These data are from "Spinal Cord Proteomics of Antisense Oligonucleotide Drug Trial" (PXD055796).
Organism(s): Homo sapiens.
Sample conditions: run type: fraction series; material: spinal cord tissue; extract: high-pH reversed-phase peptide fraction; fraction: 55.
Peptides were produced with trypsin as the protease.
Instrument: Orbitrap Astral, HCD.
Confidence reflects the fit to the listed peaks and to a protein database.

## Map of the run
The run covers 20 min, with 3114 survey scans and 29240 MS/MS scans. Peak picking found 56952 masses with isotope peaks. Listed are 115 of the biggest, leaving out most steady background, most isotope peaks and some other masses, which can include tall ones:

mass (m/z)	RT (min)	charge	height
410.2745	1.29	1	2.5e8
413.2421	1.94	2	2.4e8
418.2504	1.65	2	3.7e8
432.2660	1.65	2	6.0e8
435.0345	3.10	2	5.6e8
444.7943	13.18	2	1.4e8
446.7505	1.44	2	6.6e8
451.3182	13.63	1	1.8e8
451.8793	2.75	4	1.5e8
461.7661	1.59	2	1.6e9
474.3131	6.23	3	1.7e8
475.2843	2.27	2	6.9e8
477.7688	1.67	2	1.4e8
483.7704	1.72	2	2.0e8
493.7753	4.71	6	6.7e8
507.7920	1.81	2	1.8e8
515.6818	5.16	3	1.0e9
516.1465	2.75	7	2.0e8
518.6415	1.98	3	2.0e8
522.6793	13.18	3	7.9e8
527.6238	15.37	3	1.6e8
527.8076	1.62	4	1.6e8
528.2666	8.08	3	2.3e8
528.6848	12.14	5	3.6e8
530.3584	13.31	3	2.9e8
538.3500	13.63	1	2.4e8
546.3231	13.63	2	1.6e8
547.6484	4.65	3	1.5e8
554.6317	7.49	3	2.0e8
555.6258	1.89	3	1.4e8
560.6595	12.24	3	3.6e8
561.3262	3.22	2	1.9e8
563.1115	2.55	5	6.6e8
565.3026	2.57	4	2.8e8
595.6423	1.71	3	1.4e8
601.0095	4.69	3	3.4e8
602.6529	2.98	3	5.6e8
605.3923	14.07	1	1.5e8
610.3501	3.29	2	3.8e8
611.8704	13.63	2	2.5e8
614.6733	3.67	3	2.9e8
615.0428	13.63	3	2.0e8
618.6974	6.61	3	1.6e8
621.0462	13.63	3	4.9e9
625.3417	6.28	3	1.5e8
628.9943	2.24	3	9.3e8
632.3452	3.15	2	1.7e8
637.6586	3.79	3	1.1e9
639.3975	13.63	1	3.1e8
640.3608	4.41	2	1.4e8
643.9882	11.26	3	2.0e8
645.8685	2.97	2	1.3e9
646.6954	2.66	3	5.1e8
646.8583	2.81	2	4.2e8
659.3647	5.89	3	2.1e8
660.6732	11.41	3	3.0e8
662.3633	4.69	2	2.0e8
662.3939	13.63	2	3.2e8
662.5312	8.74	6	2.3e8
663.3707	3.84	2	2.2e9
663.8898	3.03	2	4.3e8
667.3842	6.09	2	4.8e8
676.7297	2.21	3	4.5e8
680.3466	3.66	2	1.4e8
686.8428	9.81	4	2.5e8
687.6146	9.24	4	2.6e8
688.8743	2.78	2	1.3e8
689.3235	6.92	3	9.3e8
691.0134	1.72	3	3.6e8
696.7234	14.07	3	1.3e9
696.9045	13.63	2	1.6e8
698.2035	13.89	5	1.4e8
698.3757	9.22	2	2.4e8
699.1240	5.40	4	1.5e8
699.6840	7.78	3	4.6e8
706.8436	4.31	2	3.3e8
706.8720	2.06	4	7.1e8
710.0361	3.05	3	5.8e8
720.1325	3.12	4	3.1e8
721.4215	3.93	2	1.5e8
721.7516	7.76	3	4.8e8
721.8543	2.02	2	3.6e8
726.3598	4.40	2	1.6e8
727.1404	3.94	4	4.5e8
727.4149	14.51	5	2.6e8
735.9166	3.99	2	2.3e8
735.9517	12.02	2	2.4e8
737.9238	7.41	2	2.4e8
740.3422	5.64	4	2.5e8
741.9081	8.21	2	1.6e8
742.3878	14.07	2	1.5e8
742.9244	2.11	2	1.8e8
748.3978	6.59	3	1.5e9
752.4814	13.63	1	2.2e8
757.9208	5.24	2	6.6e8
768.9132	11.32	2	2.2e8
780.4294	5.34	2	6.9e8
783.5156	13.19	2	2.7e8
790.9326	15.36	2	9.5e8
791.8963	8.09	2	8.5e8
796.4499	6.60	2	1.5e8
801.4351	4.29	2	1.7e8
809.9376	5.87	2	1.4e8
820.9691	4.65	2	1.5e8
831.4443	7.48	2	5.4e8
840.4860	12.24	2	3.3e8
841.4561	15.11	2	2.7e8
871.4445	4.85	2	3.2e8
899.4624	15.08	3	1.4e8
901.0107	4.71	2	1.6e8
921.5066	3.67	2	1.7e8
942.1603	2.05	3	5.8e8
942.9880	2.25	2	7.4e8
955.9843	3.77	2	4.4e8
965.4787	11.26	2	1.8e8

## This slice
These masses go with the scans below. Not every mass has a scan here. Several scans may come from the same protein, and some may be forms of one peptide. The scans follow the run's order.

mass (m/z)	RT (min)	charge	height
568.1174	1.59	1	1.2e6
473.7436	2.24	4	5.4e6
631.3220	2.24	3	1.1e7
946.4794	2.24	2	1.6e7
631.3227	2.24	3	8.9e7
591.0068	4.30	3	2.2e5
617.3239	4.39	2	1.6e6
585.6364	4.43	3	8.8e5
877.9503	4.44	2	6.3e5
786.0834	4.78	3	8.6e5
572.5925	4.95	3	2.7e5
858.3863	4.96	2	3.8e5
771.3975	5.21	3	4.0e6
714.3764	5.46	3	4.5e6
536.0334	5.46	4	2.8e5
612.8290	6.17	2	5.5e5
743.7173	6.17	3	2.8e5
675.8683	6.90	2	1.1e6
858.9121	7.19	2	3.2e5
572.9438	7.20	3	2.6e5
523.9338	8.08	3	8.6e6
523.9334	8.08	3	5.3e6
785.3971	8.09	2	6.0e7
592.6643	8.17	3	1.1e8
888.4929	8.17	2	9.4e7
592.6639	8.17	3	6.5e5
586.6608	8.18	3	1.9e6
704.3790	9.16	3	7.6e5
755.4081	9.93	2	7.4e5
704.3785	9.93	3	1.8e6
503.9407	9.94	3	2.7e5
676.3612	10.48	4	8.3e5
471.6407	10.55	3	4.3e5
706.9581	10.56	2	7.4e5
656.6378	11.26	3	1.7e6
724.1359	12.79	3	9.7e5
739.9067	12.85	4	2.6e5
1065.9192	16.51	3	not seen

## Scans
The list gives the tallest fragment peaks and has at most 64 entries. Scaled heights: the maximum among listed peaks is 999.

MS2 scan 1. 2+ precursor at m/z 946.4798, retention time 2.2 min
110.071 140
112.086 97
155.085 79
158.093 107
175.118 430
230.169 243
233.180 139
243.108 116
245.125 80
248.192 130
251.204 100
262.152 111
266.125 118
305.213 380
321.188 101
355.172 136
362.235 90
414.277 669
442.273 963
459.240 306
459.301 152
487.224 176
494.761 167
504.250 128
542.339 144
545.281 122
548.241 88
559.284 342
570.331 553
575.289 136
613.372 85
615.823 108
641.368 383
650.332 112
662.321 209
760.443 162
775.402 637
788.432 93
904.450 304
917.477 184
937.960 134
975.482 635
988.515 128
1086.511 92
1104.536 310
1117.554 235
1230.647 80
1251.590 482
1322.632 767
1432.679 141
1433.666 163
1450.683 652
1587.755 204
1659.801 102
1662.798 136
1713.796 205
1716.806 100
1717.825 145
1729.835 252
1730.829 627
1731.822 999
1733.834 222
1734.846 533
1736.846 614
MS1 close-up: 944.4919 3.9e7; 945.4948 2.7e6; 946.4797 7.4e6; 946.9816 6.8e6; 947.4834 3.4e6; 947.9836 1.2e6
Rank 1: (tmtpro)-HQAFEAELSANQSR - 99%
Labelled peaks:
110.071,H immonium
112.086,R-NH3 immonium
158.093,y1-NH3
175.118,y1
243.108,int NQ
245.125,y2-NH3
262.152,y2
305.213,whole tag
414.277,a1
442.273,b1
487.224,y4-NH3
504.250,y4
542.339,a2
559.284,b7++
570.331,b2
575.289,y5
613.372,a3
615.823,b8++
641.368,b3
650.332,b9-H2O++
662.321,y6
760.443,a4
775.402,y7
788.432,b4
904.450,y8
917.477,b5
937.960,prec-NH3++
975.482,y9
988.515,b6
1086.511,y10-H2O
1104.536,y10
1117.554,b7
1230.647,b8
1251.590,y11
1322.632,y12
1432.679,y13-H2O
1433.666,y13-NH3
1450.683,y13
1717.825,b13

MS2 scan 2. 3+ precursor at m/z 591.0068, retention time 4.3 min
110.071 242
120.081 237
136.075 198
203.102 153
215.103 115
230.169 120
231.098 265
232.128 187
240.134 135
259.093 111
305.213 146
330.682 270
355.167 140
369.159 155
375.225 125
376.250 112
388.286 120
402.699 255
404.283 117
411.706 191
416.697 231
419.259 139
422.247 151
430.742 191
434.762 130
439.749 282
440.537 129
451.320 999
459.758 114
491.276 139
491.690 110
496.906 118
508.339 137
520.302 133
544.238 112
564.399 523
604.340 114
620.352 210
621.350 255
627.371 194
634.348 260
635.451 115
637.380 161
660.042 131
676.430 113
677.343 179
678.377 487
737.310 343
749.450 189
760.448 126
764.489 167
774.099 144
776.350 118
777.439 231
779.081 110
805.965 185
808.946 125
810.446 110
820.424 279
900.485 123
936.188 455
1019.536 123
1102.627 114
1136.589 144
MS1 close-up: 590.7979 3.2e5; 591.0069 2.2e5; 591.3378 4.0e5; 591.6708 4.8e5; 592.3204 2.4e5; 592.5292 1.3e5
Rank 1: (tmtpro)-NTTGVTEEALK(tmtpro) - 99%
Labelled peaks:
305.213,whole tag
419.259,b1
451.320,y1
520.302,b2
564.399,y2
621.350,b3
635.451,y3
678.377,b4
749.450,a5
764.489,y4
777.439,b5
1136.589,b8

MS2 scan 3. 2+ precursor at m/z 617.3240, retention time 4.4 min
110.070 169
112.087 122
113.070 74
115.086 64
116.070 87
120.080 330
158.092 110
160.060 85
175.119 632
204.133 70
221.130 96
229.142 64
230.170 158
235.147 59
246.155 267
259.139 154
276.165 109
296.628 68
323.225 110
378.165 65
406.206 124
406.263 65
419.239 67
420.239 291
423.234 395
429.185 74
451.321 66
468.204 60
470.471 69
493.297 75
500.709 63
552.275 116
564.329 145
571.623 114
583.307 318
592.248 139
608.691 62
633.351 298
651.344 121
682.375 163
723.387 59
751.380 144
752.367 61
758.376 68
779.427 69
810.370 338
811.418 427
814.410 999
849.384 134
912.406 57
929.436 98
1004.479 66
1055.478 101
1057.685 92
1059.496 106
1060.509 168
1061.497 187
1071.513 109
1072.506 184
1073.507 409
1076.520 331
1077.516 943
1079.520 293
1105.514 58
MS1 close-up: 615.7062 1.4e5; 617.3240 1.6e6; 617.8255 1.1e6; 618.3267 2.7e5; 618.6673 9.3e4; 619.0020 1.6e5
Rank 1: (tmtpro)-DYVEFTR - 99%
Labelled peaks:
112.087,R-NH3 immonium
120.080,F immonium
158.092,y1-NH3
175.119,y1
259.139,y2-NH3
276.165,y2
378.165,int EFT
406.206,y3-NH3
420.239,b1
423.234,y3
552.275,y4
583.307,b2
651.344,y5
682.375,b3
811.418,b4
814.410,y6

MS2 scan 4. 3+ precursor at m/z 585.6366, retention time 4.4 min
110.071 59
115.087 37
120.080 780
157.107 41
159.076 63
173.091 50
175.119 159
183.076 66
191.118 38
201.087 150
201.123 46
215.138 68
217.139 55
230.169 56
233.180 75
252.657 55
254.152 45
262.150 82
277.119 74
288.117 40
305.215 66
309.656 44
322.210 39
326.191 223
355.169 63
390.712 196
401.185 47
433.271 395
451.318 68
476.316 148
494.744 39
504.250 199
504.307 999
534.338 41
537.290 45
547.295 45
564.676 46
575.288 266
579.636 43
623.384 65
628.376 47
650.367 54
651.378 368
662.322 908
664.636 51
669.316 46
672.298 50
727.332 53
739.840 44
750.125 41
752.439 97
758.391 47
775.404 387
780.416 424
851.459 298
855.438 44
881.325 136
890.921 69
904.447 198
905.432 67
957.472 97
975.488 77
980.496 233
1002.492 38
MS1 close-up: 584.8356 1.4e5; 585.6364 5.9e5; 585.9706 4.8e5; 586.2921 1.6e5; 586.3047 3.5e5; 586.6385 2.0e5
Compared with scan 1, the neutral mass is about 137.06 Da lighter. Recurring here: scan 1's y1, y2, y4, y5, y6, y7, y8 and y9. Shifted by that mass: that scan's b2 to 433.271 (b1 here), b3 to 504.307 (b2 here), b4 to 651.378 (b3 here), b5 to 780.416 (b4 here), b6 to 851.459 (b5 here).
Rank 1: (tmtpro)-QAFEAELSANQSR - 99%
Labelled peaks:
120.080,F immonium
157.107,y1-H2O
159.076,int SA
173.091,int EA-CO
175.119,y1
183.076,int EA-H2O
201.087,int EA
201.123,int LS
262.150,y2
277.119,int FE
305.215,whole tag
433.271,b1
476.316,a2
504.250,y4
504.307,b2
575.288,y5
579.636,prec-H2O+++
623.384,a3
651.378,b3
662.322,y6
775.404,y7
780.416,b4
851.459,b5
904.447,y8
957.472,y9-H2O
975.488,y9
980.496,b6

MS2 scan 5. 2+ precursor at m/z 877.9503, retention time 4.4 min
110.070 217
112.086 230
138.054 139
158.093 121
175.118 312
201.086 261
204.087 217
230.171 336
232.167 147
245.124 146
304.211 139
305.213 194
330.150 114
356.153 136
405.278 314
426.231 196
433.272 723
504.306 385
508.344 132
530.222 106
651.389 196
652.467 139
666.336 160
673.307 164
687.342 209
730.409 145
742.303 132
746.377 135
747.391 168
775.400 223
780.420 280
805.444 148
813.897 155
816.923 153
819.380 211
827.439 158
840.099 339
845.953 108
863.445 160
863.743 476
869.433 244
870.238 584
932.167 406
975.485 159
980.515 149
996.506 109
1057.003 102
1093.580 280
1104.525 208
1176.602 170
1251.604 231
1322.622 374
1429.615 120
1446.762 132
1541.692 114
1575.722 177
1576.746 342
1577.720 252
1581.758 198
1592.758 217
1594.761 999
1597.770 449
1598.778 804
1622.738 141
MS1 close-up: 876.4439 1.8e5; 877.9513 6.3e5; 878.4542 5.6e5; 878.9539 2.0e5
The same neutral mass as scan 4, in a different charge state and at about the same time. The peaks in common include scan 4's b1, b2, b3, b4, b6, y1, y7 and y9.
Rank 1: (tmtpro)-QAFEAELSANQSR - 99%
Labelled peaks:
112.086,R-NH3 immonium
158.093,y1-NH3
175.118,y1
245.124,y2-NH3
305.213,whole tag
405.278,a1
433.272,b1
504.306,b2
651.389,b3
775.400,y7
780.420,b4
869.433,prec-NH3++
975.485,y9
980.515,b6
1093.580,b7
1104.525,y10
1251.604,y11
1322.622,y12

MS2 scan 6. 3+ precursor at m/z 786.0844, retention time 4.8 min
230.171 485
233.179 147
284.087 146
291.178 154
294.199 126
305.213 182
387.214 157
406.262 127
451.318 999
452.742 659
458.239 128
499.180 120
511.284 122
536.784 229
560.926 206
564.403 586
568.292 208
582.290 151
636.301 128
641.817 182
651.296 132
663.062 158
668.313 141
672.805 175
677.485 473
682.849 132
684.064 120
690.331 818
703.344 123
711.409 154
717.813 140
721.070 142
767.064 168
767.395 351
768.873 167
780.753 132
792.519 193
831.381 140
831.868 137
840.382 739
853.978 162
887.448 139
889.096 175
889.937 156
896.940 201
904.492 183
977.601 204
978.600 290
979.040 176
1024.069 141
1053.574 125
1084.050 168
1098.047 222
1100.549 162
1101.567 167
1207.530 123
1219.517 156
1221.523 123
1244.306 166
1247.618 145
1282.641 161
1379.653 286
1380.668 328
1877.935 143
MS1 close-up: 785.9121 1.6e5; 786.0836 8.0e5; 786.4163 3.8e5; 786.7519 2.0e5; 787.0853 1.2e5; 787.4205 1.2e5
Rank 1: (tmtpro)-DRVNDVC(cam)TN(deam)GQDLIK(tmtpro) - 98%
Labelled peaks:
305.213,whole tag
451.318,y1
452.742,b5++
564.403,y2
582.290,b7++
677.485,y3
690.331,b9++
792.519,y4
831.381,b12-H2O++
831.868,b12-NH3++
840.382,b12++
887.448,b5-NH3
896.940,b13++
904.492,b5
977.601,y6
1247.618,b8-NH3
1379.653,b9
1380.668,b9 13C

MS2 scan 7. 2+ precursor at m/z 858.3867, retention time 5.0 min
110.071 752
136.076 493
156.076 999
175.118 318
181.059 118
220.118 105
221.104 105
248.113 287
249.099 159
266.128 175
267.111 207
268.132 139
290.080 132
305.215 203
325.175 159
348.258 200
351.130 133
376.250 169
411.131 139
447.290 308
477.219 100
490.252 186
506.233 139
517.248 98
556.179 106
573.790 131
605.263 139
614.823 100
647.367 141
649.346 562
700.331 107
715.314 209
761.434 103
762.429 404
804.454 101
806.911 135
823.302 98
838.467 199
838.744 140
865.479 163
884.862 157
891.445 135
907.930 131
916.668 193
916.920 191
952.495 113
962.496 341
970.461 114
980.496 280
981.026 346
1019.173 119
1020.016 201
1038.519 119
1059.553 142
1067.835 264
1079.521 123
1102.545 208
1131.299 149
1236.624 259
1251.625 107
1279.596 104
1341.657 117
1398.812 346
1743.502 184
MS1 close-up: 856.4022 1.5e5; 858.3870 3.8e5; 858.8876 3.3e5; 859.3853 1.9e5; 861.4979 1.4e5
Rank 1: (tmtpro)-AASDLMSYC(cam)EQH - 99%
Labelled peaks:
110.071,H immonium
136.076,Y immonium
156.076,y1
267.111,y2-NH3
305.215,whole tag
348.258,a1
376.250,b1
411.131,int SYC(cam)
447.290,b2
556.179,y4-NH3
649.346,b4
762.429,b5
823.302,y6
962.496,b7-H2O
980.496,b7

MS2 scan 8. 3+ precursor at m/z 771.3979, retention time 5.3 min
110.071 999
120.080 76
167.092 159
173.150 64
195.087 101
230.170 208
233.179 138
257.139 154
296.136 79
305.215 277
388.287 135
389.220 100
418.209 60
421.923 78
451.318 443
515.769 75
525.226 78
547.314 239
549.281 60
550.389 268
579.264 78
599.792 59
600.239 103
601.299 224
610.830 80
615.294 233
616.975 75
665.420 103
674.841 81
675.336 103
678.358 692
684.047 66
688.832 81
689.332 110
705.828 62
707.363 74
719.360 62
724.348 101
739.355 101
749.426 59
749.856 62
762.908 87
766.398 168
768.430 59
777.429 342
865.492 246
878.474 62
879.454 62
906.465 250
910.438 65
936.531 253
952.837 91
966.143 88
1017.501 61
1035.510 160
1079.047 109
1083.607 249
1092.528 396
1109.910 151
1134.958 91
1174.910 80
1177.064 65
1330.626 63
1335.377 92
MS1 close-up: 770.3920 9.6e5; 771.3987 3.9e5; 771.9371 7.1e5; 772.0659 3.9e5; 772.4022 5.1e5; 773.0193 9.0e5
Rank 1: (tmtpro)-GNAMVEEGHFAAEDVK(tmtpro) - 99%
Labelled peaks:
110.071,H immonium
120.080,F immonium
167.092,int GH-CO
195.087,int GH
305.215,whole tag
389.220,y4-NH3++
451.318,y1
547.314,b3
550.389,y2
610.830,y8++
615.294,b9++
665.420,y3
678.358,b4
688.832,b10++
689.332,b10++ 13C
724.348,b11++
749.426,a5
777.429,b5
865.492,y5
878.474,a6
906.465,b6
910.438,y14-NH3++
936.531,y6
1017.501,b7-H2O
1035.510,b7
1083.607,y7
1092.528,b8

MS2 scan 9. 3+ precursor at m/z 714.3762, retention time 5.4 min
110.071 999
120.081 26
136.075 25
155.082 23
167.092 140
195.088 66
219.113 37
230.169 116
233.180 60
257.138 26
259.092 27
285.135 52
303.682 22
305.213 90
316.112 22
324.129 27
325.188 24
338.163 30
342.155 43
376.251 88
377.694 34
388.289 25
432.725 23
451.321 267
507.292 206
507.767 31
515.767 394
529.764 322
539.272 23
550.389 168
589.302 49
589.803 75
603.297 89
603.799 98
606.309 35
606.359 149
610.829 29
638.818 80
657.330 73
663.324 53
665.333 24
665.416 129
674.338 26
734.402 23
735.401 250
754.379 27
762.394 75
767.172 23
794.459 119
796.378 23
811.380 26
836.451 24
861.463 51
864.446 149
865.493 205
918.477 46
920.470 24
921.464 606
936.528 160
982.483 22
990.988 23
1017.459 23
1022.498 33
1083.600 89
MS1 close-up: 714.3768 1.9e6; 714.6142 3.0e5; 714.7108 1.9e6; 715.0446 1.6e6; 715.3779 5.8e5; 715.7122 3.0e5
Relative to scan 8, the neutral mass is about 171.07 Da lighter. Shared peaks include that scan's y1, y2, y3, y5, y6, y7 and y8++. Moved by the same mass: that scan's b3 to 376.251 (b1 here), b4 to 507.292 (b2 here), b5 to 606.359 (b3 here), b6 to 735.401 (b4 here), b7 to 864.446 (b5 here).
Rank 1: (tmtpro)-AMVEEGHFAAEDVK(tmtpro) - 99%
Labelled peaks:
110.071,H immonium
120.081,F immonium
167.092,int GH-CO
195.088,int GH
219.113,int FA
257.138,int HF-CO
259.092,int EE
285.135,int HF
305.213,whole tag
316.112,int EEG
324.129,int EGH
342.155,int GHF
376.251,b1
451.321,y1
507.292,b2
529.764,b7++
550.389,y2
603.297,b8++
603.799,b8++ 13C
606.359,b3
610.829,y8++
638.818,b9++
665.333,b10-H2O++
665.416,y3
674.338,b10++
735.401,b4
794.459,y4
796.378,b12++
836.451,a5
864.446,b5
865.493,y5
921.464,b6
936.528,y6
1083.600,y7

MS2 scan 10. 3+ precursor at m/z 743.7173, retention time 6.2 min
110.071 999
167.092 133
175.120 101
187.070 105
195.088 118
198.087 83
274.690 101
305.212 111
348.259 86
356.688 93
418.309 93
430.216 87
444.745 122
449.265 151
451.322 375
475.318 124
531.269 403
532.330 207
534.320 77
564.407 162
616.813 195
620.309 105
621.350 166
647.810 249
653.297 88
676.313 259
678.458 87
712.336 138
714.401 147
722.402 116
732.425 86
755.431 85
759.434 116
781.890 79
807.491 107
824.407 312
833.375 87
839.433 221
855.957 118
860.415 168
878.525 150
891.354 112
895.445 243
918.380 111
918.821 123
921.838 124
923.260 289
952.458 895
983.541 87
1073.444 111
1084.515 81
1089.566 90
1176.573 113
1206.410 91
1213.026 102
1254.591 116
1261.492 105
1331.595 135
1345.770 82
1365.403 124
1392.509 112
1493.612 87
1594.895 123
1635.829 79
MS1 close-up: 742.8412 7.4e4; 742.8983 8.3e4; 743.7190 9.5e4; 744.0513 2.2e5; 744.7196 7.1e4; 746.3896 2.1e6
Rank 1: (tmtpro)-Q(deam)FQDAGHFDAENIK(tmtpro) - 50% or (tmtpro)-QFQ(deam)DAGHFDAENIK(tmtpro) - 50%
Labelled peaks (top candidate):
110.071,H immonium
305.212,whole tag
451.322,y1
564.407,y2
676.313,b9++
678.458,y3
807.491,y4
824.407,b4
833.375,b12++
878.525,y5
895.445,b5
952.458,b6

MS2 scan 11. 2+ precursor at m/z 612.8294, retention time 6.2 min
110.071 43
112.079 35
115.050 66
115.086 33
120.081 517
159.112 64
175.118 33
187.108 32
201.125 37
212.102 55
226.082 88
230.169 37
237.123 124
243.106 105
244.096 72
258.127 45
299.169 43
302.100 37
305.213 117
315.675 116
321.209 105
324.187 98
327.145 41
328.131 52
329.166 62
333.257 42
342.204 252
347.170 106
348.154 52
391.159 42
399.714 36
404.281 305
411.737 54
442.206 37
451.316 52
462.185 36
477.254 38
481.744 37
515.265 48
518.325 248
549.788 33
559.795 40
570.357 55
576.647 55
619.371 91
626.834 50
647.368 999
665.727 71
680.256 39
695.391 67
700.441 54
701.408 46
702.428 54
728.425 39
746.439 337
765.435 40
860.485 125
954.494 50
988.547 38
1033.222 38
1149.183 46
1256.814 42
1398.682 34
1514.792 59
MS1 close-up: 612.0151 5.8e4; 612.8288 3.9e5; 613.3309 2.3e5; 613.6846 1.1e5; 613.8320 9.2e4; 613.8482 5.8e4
Rank 1: (tmtpro)-VNEVNQFA - 98%
Labelled peaks:
120.081,F immonium
237.123,y2
243.106,int NQ
305.213,whole tag
347.170,y3-H2O
348.154,y3-NH3
404.281,b1
518.325,b2
619.371,a3
647.368,b3
728.425,b4-H2O
746.439,b4
860.485,b5
988.547,b6

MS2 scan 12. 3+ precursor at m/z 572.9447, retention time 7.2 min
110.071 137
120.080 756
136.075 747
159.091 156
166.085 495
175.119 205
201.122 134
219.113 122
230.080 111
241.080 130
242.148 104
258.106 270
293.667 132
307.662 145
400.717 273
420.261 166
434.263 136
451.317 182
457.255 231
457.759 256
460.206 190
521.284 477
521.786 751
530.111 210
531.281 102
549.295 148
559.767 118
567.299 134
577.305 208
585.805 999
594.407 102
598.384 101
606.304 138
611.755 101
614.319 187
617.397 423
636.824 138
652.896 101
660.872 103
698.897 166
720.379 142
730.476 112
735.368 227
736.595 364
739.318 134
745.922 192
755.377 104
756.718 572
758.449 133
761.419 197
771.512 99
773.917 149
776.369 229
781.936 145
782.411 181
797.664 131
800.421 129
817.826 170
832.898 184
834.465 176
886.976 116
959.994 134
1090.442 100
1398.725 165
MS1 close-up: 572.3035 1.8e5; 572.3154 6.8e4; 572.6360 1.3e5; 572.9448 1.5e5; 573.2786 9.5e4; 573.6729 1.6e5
Rank 1: (tmtpro)-DGHVSLQEYM(ox)AF - 98%
Labelled peaks:
110.071,H immonium
120.080,F immonium
136.075,Y immonium
166.085,y1
219.113,y2-H2O
307.662,b3++
400.717,b5++
457.255,b6++
457.759,b6++ 13C
521.284,b7++
585.805,b8++
614.319,b3
776.369,b11++
782.411,b5-H2O
800.421,b5

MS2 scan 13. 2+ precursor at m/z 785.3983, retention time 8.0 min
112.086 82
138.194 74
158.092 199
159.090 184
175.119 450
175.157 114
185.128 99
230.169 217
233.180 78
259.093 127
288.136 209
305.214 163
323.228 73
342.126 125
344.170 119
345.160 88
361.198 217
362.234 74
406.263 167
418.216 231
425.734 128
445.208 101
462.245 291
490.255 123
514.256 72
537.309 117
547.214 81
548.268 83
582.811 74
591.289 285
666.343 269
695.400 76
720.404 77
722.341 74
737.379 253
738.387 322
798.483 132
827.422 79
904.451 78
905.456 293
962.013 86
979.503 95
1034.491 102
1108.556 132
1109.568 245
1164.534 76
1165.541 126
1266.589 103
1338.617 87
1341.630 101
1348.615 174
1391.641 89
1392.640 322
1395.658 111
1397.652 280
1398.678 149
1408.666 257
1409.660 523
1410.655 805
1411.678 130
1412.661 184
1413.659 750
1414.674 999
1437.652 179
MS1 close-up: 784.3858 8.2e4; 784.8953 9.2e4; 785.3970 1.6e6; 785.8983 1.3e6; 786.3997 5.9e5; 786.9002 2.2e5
Rank 1: (tmtpro)-TMEALEETWR - 99%
Labelled peaks:
112.086,R-NH3 immonium
158.092,y1-NH3
159.090,W immonium
175.119,y1
305.214,whole tag
344.170,y2-NH3
361.198,y2
406.263,b1
445.208,int MEAL
462.245,y3
537.309,b2
591.289,y4
666.343,b3
737.379,b4
904.451,y7
979.503,b6
1108.556,b7
1164.534,y9
1395.658,b9

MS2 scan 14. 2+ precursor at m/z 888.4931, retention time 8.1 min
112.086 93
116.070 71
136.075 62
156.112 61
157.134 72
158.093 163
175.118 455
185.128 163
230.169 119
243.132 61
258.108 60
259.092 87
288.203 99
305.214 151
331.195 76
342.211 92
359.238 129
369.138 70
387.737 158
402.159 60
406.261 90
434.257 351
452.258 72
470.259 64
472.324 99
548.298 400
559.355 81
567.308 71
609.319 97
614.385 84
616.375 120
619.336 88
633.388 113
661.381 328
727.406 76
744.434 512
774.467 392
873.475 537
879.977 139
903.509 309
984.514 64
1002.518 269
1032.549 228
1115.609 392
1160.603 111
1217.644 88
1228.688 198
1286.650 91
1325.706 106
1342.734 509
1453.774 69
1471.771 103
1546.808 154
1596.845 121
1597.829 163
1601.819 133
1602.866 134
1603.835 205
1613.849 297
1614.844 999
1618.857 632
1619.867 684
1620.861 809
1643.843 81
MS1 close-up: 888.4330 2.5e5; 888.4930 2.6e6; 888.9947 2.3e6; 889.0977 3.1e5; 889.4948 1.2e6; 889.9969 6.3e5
Rank 1: (tmtpro)-ENLLEEQGSIALR - 99%
Labelled peaks:
112.086,R-NH3 immonium
157.134,int IA-CO
158.093,y1-NH3
175.118,y1
185.128,int IA
243.132,int LE
258.108,int EQ
259.092,int EE
288.203,y2
305.214,whole tag
342.211,y3-NH3
359.238,y3
402.159,int EQGS
406.261,a1
434.257,b1
470.259,int NLLE
472.324,y4
548.298,b2
559.355,y5
616.375,y6
633.388,a3
661.381,b3
727.406,y7-NH3
744.434,y7
774.467,b4
873.475,y8
879.977,prec-NH3++
903.509,b5
984.514,y9-H2O
1002.518,y9
1032.549,b6
1115.609,y10
1160.603,b7
1228.688,y11
1286.650,b9-H2O
1325.706,y12-NH3
1342.734,y12
1471.771,b11-NH3

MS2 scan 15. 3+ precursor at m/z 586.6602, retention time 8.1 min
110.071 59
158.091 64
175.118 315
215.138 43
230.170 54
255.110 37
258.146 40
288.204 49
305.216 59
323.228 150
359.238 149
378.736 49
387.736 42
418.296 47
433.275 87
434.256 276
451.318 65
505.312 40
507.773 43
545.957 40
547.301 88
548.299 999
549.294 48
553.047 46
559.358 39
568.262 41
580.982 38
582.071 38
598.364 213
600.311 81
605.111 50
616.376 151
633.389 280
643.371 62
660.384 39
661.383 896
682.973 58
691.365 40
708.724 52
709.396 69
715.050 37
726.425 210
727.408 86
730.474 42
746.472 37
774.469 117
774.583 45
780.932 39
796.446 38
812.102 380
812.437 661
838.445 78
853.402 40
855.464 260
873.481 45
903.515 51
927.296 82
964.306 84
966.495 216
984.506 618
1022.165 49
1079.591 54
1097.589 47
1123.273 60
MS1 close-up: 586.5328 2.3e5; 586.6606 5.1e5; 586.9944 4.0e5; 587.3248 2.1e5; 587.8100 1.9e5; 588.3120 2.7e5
Rank 1: unknown

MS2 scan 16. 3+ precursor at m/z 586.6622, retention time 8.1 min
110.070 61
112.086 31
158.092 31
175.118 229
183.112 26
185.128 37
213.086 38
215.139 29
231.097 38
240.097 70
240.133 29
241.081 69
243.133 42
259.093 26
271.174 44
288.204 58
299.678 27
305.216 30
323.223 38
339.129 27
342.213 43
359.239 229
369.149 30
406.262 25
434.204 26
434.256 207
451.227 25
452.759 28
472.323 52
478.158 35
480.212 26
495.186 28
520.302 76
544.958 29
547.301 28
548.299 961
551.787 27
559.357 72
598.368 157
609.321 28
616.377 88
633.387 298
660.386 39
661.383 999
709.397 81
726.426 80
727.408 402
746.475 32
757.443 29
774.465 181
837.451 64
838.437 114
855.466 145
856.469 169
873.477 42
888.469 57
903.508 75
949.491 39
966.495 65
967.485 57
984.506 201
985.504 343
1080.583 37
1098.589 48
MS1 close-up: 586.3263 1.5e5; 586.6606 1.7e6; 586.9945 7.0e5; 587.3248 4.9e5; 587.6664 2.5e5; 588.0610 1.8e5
Rank 1: unknown

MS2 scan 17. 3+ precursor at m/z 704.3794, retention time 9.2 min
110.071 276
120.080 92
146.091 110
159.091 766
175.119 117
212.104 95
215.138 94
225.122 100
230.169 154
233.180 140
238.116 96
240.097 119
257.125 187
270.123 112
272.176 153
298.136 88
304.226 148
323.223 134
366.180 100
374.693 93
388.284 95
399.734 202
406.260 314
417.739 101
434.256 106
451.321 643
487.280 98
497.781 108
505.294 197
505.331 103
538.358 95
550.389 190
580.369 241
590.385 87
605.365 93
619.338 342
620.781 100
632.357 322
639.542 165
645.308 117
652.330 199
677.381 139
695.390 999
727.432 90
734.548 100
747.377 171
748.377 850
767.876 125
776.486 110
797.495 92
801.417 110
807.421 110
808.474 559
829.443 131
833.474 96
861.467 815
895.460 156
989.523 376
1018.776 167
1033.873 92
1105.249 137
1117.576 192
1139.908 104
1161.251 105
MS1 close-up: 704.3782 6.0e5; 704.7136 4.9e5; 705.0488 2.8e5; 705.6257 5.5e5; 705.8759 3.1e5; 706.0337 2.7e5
Rank 1: (tmtpro)-EANELQQWIN(deam)EK(tmtpro) - 99%
Labelled peaks:
159.091,W immonium
257.125,int QQ
406.260,a1
434.256,b1
451.321,y1
487.280,b2-H2O
497.781,y5++
505.294,b2
580.369,y2
619.338,b3
677.381,y3-H2O
695.390,y3
748.377,b4
808.474,y4
833.474,a5
861.467,b5
989.523,b6
1117.576,b7

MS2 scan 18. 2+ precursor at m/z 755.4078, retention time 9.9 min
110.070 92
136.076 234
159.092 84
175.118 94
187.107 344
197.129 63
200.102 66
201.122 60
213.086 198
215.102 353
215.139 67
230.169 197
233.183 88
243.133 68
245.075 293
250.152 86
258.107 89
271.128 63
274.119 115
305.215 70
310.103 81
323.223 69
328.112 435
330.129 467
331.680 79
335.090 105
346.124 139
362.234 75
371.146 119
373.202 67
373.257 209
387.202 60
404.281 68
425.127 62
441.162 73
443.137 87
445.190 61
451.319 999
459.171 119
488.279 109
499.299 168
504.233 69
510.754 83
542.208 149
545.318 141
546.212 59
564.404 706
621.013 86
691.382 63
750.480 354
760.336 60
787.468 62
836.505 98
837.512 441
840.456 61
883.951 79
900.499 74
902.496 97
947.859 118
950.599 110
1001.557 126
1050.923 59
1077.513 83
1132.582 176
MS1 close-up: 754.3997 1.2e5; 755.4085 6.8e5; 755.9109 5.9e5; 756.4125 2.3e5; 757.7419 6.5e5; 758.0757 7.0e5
Rank 1: DVDETISWIK(tmtpro) - 99%
Labelled peaks:
159.092,W immonium
187.107,a2
197.129,int TI-H2O
201.122,int IS
215.102,b2
215.139,int TI
245.075,int DE
274.119,int SW
305.215,whole tag
328.112,int DET-H2O
330.129,b3
346.124,int DET
387.202,int ISW
441.162,b4-H2O
445.190,int VDET
451.319,y1
459.171,b4
542.208,b5-H2O
564.404,y2
750.480,y3
760.336,b7
837.512,y4
950.599,y5

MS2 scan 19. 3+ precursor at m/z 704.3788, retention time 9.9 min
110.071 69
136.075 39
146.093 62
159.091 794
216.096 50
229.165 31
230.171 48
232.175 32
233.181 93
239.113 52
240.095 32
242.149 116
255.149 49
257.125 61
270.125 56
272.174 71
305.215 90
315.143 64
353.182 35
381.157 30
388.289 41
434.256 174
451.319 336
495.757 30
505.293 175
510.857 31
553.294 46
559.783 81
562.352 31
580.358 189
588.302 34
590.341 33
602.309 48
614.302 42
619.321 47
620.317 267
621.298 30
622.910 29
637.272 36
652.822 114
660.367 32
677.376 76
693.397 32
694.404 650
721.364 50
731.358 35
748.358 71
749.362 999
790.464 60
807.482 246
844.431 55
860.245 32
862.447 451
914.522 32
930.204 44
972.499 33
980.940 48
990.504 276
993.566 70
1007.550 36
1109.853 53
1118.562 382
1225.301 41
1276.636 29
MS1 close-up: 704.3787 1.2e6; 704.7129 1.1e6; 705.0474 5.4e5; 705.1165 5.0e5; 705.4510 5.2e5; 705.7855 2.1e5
Same precursor as scan 17. A modification may sit on another residue here, which would move the fragments between the two sites. The peaks in common include scan 17's b1, b2, y1 and y2.
Rank 1: (tmtpro)-EAN(deam)ELQQWINEK(tmtpro) - 99%
Labelled peaks:
159.091,W immonium
242.149,int LQ
257.125,int QQ
305.215,whole tag
315.143,int QW
434.256,b1
451.319,y1
505.293,b2
562.352,y2-H2O
580.358,y2
602.309,b3-H2O
620.317,b3
677.376,y3-NH3
694.404,y3
721.364,a4
731.358,b4-H2O
749.362,b4
790.464,y4-NH3
807.482,y4
844.431,b5-H2O
862.447,b5
972.499,b6-H2O
990.504,b6
993.566,y5
1118.562,b7

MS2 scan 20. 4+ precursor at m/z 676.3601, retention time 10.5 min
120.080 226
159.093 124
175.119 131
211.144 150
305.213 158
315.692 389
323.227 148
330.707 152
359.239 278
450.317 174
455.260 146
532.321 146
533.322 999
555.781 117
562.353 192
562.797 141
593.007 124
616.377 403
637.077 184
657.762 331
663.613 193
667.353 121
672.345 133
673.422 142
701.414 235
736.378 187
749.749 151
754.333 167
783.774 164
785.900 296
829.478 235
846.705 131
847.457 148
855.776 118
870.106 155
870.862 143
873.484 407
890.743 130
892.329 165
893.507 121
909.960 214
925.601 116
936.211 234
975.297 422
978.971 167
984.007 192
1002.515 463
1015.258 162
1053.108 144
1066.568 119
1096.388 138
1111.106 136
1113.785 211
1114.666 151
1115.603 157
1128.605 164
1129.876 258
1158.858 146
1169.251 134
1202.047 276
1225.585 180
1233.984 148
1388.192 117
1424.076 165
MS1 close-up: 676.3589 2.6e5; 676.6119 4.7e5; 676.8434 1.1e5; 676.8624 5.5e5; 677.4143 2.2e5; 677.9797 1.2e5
Rank 1: (tmtpro)-LDPAQSASR(cit)ENLLEEQGSIALR - 25% or (tmtpro)-LDPAQSASREN(deam)LLEEQGSIALR - 10%
Labelled peaks (top candidate):
175.119,y1
305.213,whole tag
359.239,y3
533.322,b2
616.377,y6
672.345,b10-NH3++
673.422,a4
701.414,b4
736.378,y13++
785.900,b12-NH3++
829.478,b5
873.484,y8
1002.515,y9
1115.603,y10

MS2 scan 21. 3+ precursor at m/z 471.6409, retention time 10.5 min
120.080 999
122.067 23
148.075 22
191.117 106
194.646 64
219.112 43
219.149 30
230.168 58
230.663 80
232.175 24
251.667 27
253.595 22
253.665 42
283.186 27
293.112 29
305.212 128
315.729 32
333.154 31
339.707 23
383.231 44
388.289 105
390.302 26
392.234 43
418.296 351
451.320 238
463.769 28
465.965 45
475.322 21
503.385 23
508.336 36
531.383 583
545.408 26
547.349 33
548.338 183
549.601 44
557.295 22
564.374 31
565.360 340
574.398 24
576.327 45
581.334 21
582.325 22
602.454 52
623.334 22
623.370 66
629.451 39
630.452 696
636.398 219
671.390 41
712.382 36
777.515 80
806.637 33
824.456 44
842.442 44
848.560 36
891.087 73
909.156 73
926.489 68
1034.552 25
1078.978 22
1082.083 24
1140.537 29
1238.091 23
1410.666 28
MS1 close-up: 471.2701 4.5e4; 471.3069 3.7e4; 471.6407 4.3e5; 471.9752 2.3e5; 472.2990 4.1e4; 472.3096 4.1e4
Rank 1: (tmtpro)-LLVFANK(tmtpro) - 90% or (tmtpro)-LIVFANK(tmtpro) - 5%
Labelled peaks (top candidate):
120.080,F immonium
191.117,int FA-CO
219.112,int FA
283.186,y2++
305.212,whole tag
333.154,int FAN
390.302,a1
392.234,y4++
418.296,b1
451.320,y1
465.965,prec-NH3+++
503.385,a2
531.383,b2
547.349,y2-H2O
548.338,y2-NH3
565.360,y2
602.454,a3
630.452,b3
636.398,y3
777.515,b4
848.560,b5

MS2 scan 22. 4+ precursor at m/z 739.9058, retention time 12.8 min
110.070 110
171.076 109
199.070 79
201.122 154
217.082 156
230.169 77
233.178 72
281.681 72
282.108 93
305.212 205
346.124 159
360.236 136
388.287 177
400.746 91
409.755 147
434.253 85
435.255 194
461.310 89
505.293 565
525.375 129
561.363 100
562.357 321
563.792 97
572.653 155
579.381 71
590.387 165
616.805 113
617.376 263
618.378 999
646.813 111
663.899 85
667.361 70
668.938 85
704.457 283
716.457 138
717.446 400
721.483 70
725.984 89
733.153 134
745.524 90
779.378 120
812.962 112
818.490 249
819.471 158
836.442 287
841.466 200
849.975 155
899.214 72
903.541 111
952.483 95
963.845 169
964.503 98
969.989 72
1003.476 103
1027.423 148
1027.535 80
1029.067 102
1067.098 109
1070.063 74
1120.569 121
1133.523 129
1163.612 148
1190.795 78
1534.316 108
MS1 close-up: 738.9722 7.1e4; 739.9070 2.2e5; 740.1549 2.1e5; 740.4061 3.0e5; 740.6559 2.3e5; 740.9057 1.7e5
Rank 1: (tmtpro)-EAIVTSEELGQD(-h2o)LEHVEVLQK(tmtpro) - 20% or (tmtpro)-EAIVTSEELGQDLE(-h2o)HVEVLQK(tmtpro) - 10%
Labelled peaks (top candidate):
110.070,H immonium
281.681,y2-NH3++
305.212,whole tag
346.124,int SEE
434.253,b1
505.293,b2
562.357,y2-NH3
579.381,y2
590.387,a3
618.378,b3
717.446,b4
818.490,b5
903.541,y5-NH3
1070.063,y16++
1163.612,b8

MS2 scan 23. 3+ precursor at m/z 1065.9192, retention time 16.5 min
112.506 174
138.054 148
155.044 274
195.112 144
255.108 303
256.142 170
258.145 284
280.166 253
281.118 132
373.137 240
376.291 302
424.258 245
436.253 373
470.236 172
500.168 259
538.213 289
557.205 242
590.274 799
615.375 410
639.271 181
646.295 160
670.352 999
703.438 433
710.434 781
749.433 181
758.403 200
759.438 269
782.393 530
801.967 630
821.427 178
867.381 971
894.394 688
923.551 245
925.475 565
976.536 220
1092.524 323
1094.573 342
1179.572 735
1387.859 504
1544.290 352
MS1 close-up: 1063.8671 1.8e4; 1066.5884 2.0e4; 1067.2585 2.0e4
Rank 1: unidentified

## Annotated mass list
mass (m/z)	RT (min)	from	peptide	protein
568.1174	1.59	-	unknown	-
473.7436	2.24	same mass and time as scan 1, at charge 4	(tmtpro)-HQAFEAELSANQSR	SPTAN1
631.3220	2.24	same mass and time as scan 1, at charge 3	(tmtpro)-HQAFEAELSANQSR	SPTAN1
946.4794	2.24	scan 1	(tmtpro)-HQAFEAELSANQSR	SPTAN1
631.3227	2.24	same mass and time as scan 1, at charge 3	(tmtpro)-HQAFEAELSANQSR	SPTAN1
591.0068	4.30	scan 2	(tmtpro)-NTTGVTEEALK(tmtpro)	SPTAN1
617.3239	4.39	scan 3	(tmtpro)-DYVEFTR	SPTAN1
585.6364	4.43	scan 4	(tmtpro)-QAFEAELSANQSR	SPTAN1
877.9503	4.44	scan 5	(tmtpro)-QAFEAELSANQSR	SPTAN1
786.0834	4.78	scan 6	(tmtpro)-DRVNDVC(cam)TN(deam)GQDLIK(tmtpro)	SPTAN1
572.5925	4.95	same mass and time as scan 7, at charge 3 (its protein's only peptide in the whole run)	(tmtpro)-AASDLMSYC(cam)EQH	GNG7 (rests on one peptide)
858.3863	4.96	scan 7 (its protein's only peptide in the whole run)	(tmtpro)-AASDLMSYC(cam)EQH	GNG7 (rests on one peptide)
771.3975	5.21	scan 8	(tmtpro)-GNAMVEEGHFAAEDVK(tmtpro)	SPTAN1
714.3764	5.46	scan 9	(tmtpro)-AMVEEGHFAAEDVK(tmtpro)	SPTAN1
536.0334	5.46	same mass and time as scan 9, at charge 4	(tmtpro)-AMVEEGHFAAEDVK(tmtpro)	SPTAN1
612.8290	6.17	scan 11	(tmtpro)-VNEVNQFA	SPTAN1
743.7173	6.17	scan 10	(tmtpro)-Q(deam)FQDAGHFDAENIK(tmtpro) (site uncertain)	SPTAN1
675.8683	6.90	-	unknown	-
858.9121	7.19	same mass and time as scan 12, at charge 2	(tmtpro)-DGHVSLQEYM(ox)AF	SPTAN1
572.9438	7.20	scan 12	(tmtpro)-DGHVSLQEYM(ox)AF	SPTAN1
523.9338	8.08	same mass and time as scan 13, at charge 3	(tmtpro)-TMEALEETWR	SPTAN1
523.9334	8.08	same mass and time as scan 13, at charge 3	(tmtpro)-TMEALEETWR	SPTAN1
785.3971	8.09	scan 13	(tmtpro)-TMEALEETWR	SPTAN1
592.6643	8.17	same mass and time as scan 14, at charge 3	(tmtpro)-ENLLEEQGSIALR	SPTAN1
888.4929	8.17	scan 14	(tmtpro)-ENLLEEQGSIALR	SPTAN1
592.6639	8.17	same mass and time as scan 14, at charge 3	(tmtpro)-ENLLEEQGSIALR	SPTAN1
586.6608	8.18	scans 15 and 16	unknown	-
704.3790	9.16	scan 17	(tmtpro)-EANELQQWIN(deam)EK(tmtpro)	SPTAN1
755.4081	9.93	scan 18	DVDETISWIK(tmtpro)	SPTAN1
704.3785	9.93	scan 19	(tmtpro)-EAN(deam)ELQQWINEK(tmtpro)	SPTAN1
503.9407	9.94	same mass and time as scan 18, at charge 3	DVDETISWIK(tmtpro)	SPTAN1
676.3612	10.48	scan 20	(tmtpro)-LDPAQSASR(cit)ENLLEEQGSIALR (only a guess)	SPTAN1, if the peptide is right
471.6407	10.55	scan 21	(tmtpro)-LLVFANK(tmtpro)	ARF1 (or a close relative)
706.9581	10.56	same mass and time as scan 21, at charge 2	(tmtpro)-LLVFANK(tmtpro)	ARF1 (or a close relative)
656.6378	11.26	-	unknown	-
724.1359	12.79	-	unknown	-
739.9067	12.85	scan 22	(tmtpro)-EAIVTSEELGQD(-h2o)LEHVEVLQK(tmtpro) (only a guess)	SPTAN1, if the peptide is right
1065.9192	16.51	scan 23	unknown	-

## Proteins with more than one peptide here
- Scans 1, 2, 3, 4, 5, 6, 8, 9, 10, 11, 12, 13, 14, 17, 18 and 19: 14 peptides of Spectrin alpha chain, non-erythrocytic 1 (SPTAN1, Q13813). These scans cover residues 205-212, 263-272, 614-627, 743-756, 847-862, 1033-1045, 1099-1110, 1924-1938, 2171-2180, 2316-2326, 2383-2394 and 2461-2467 of its 2472 residues. Scans 20 and 22 may belong here too.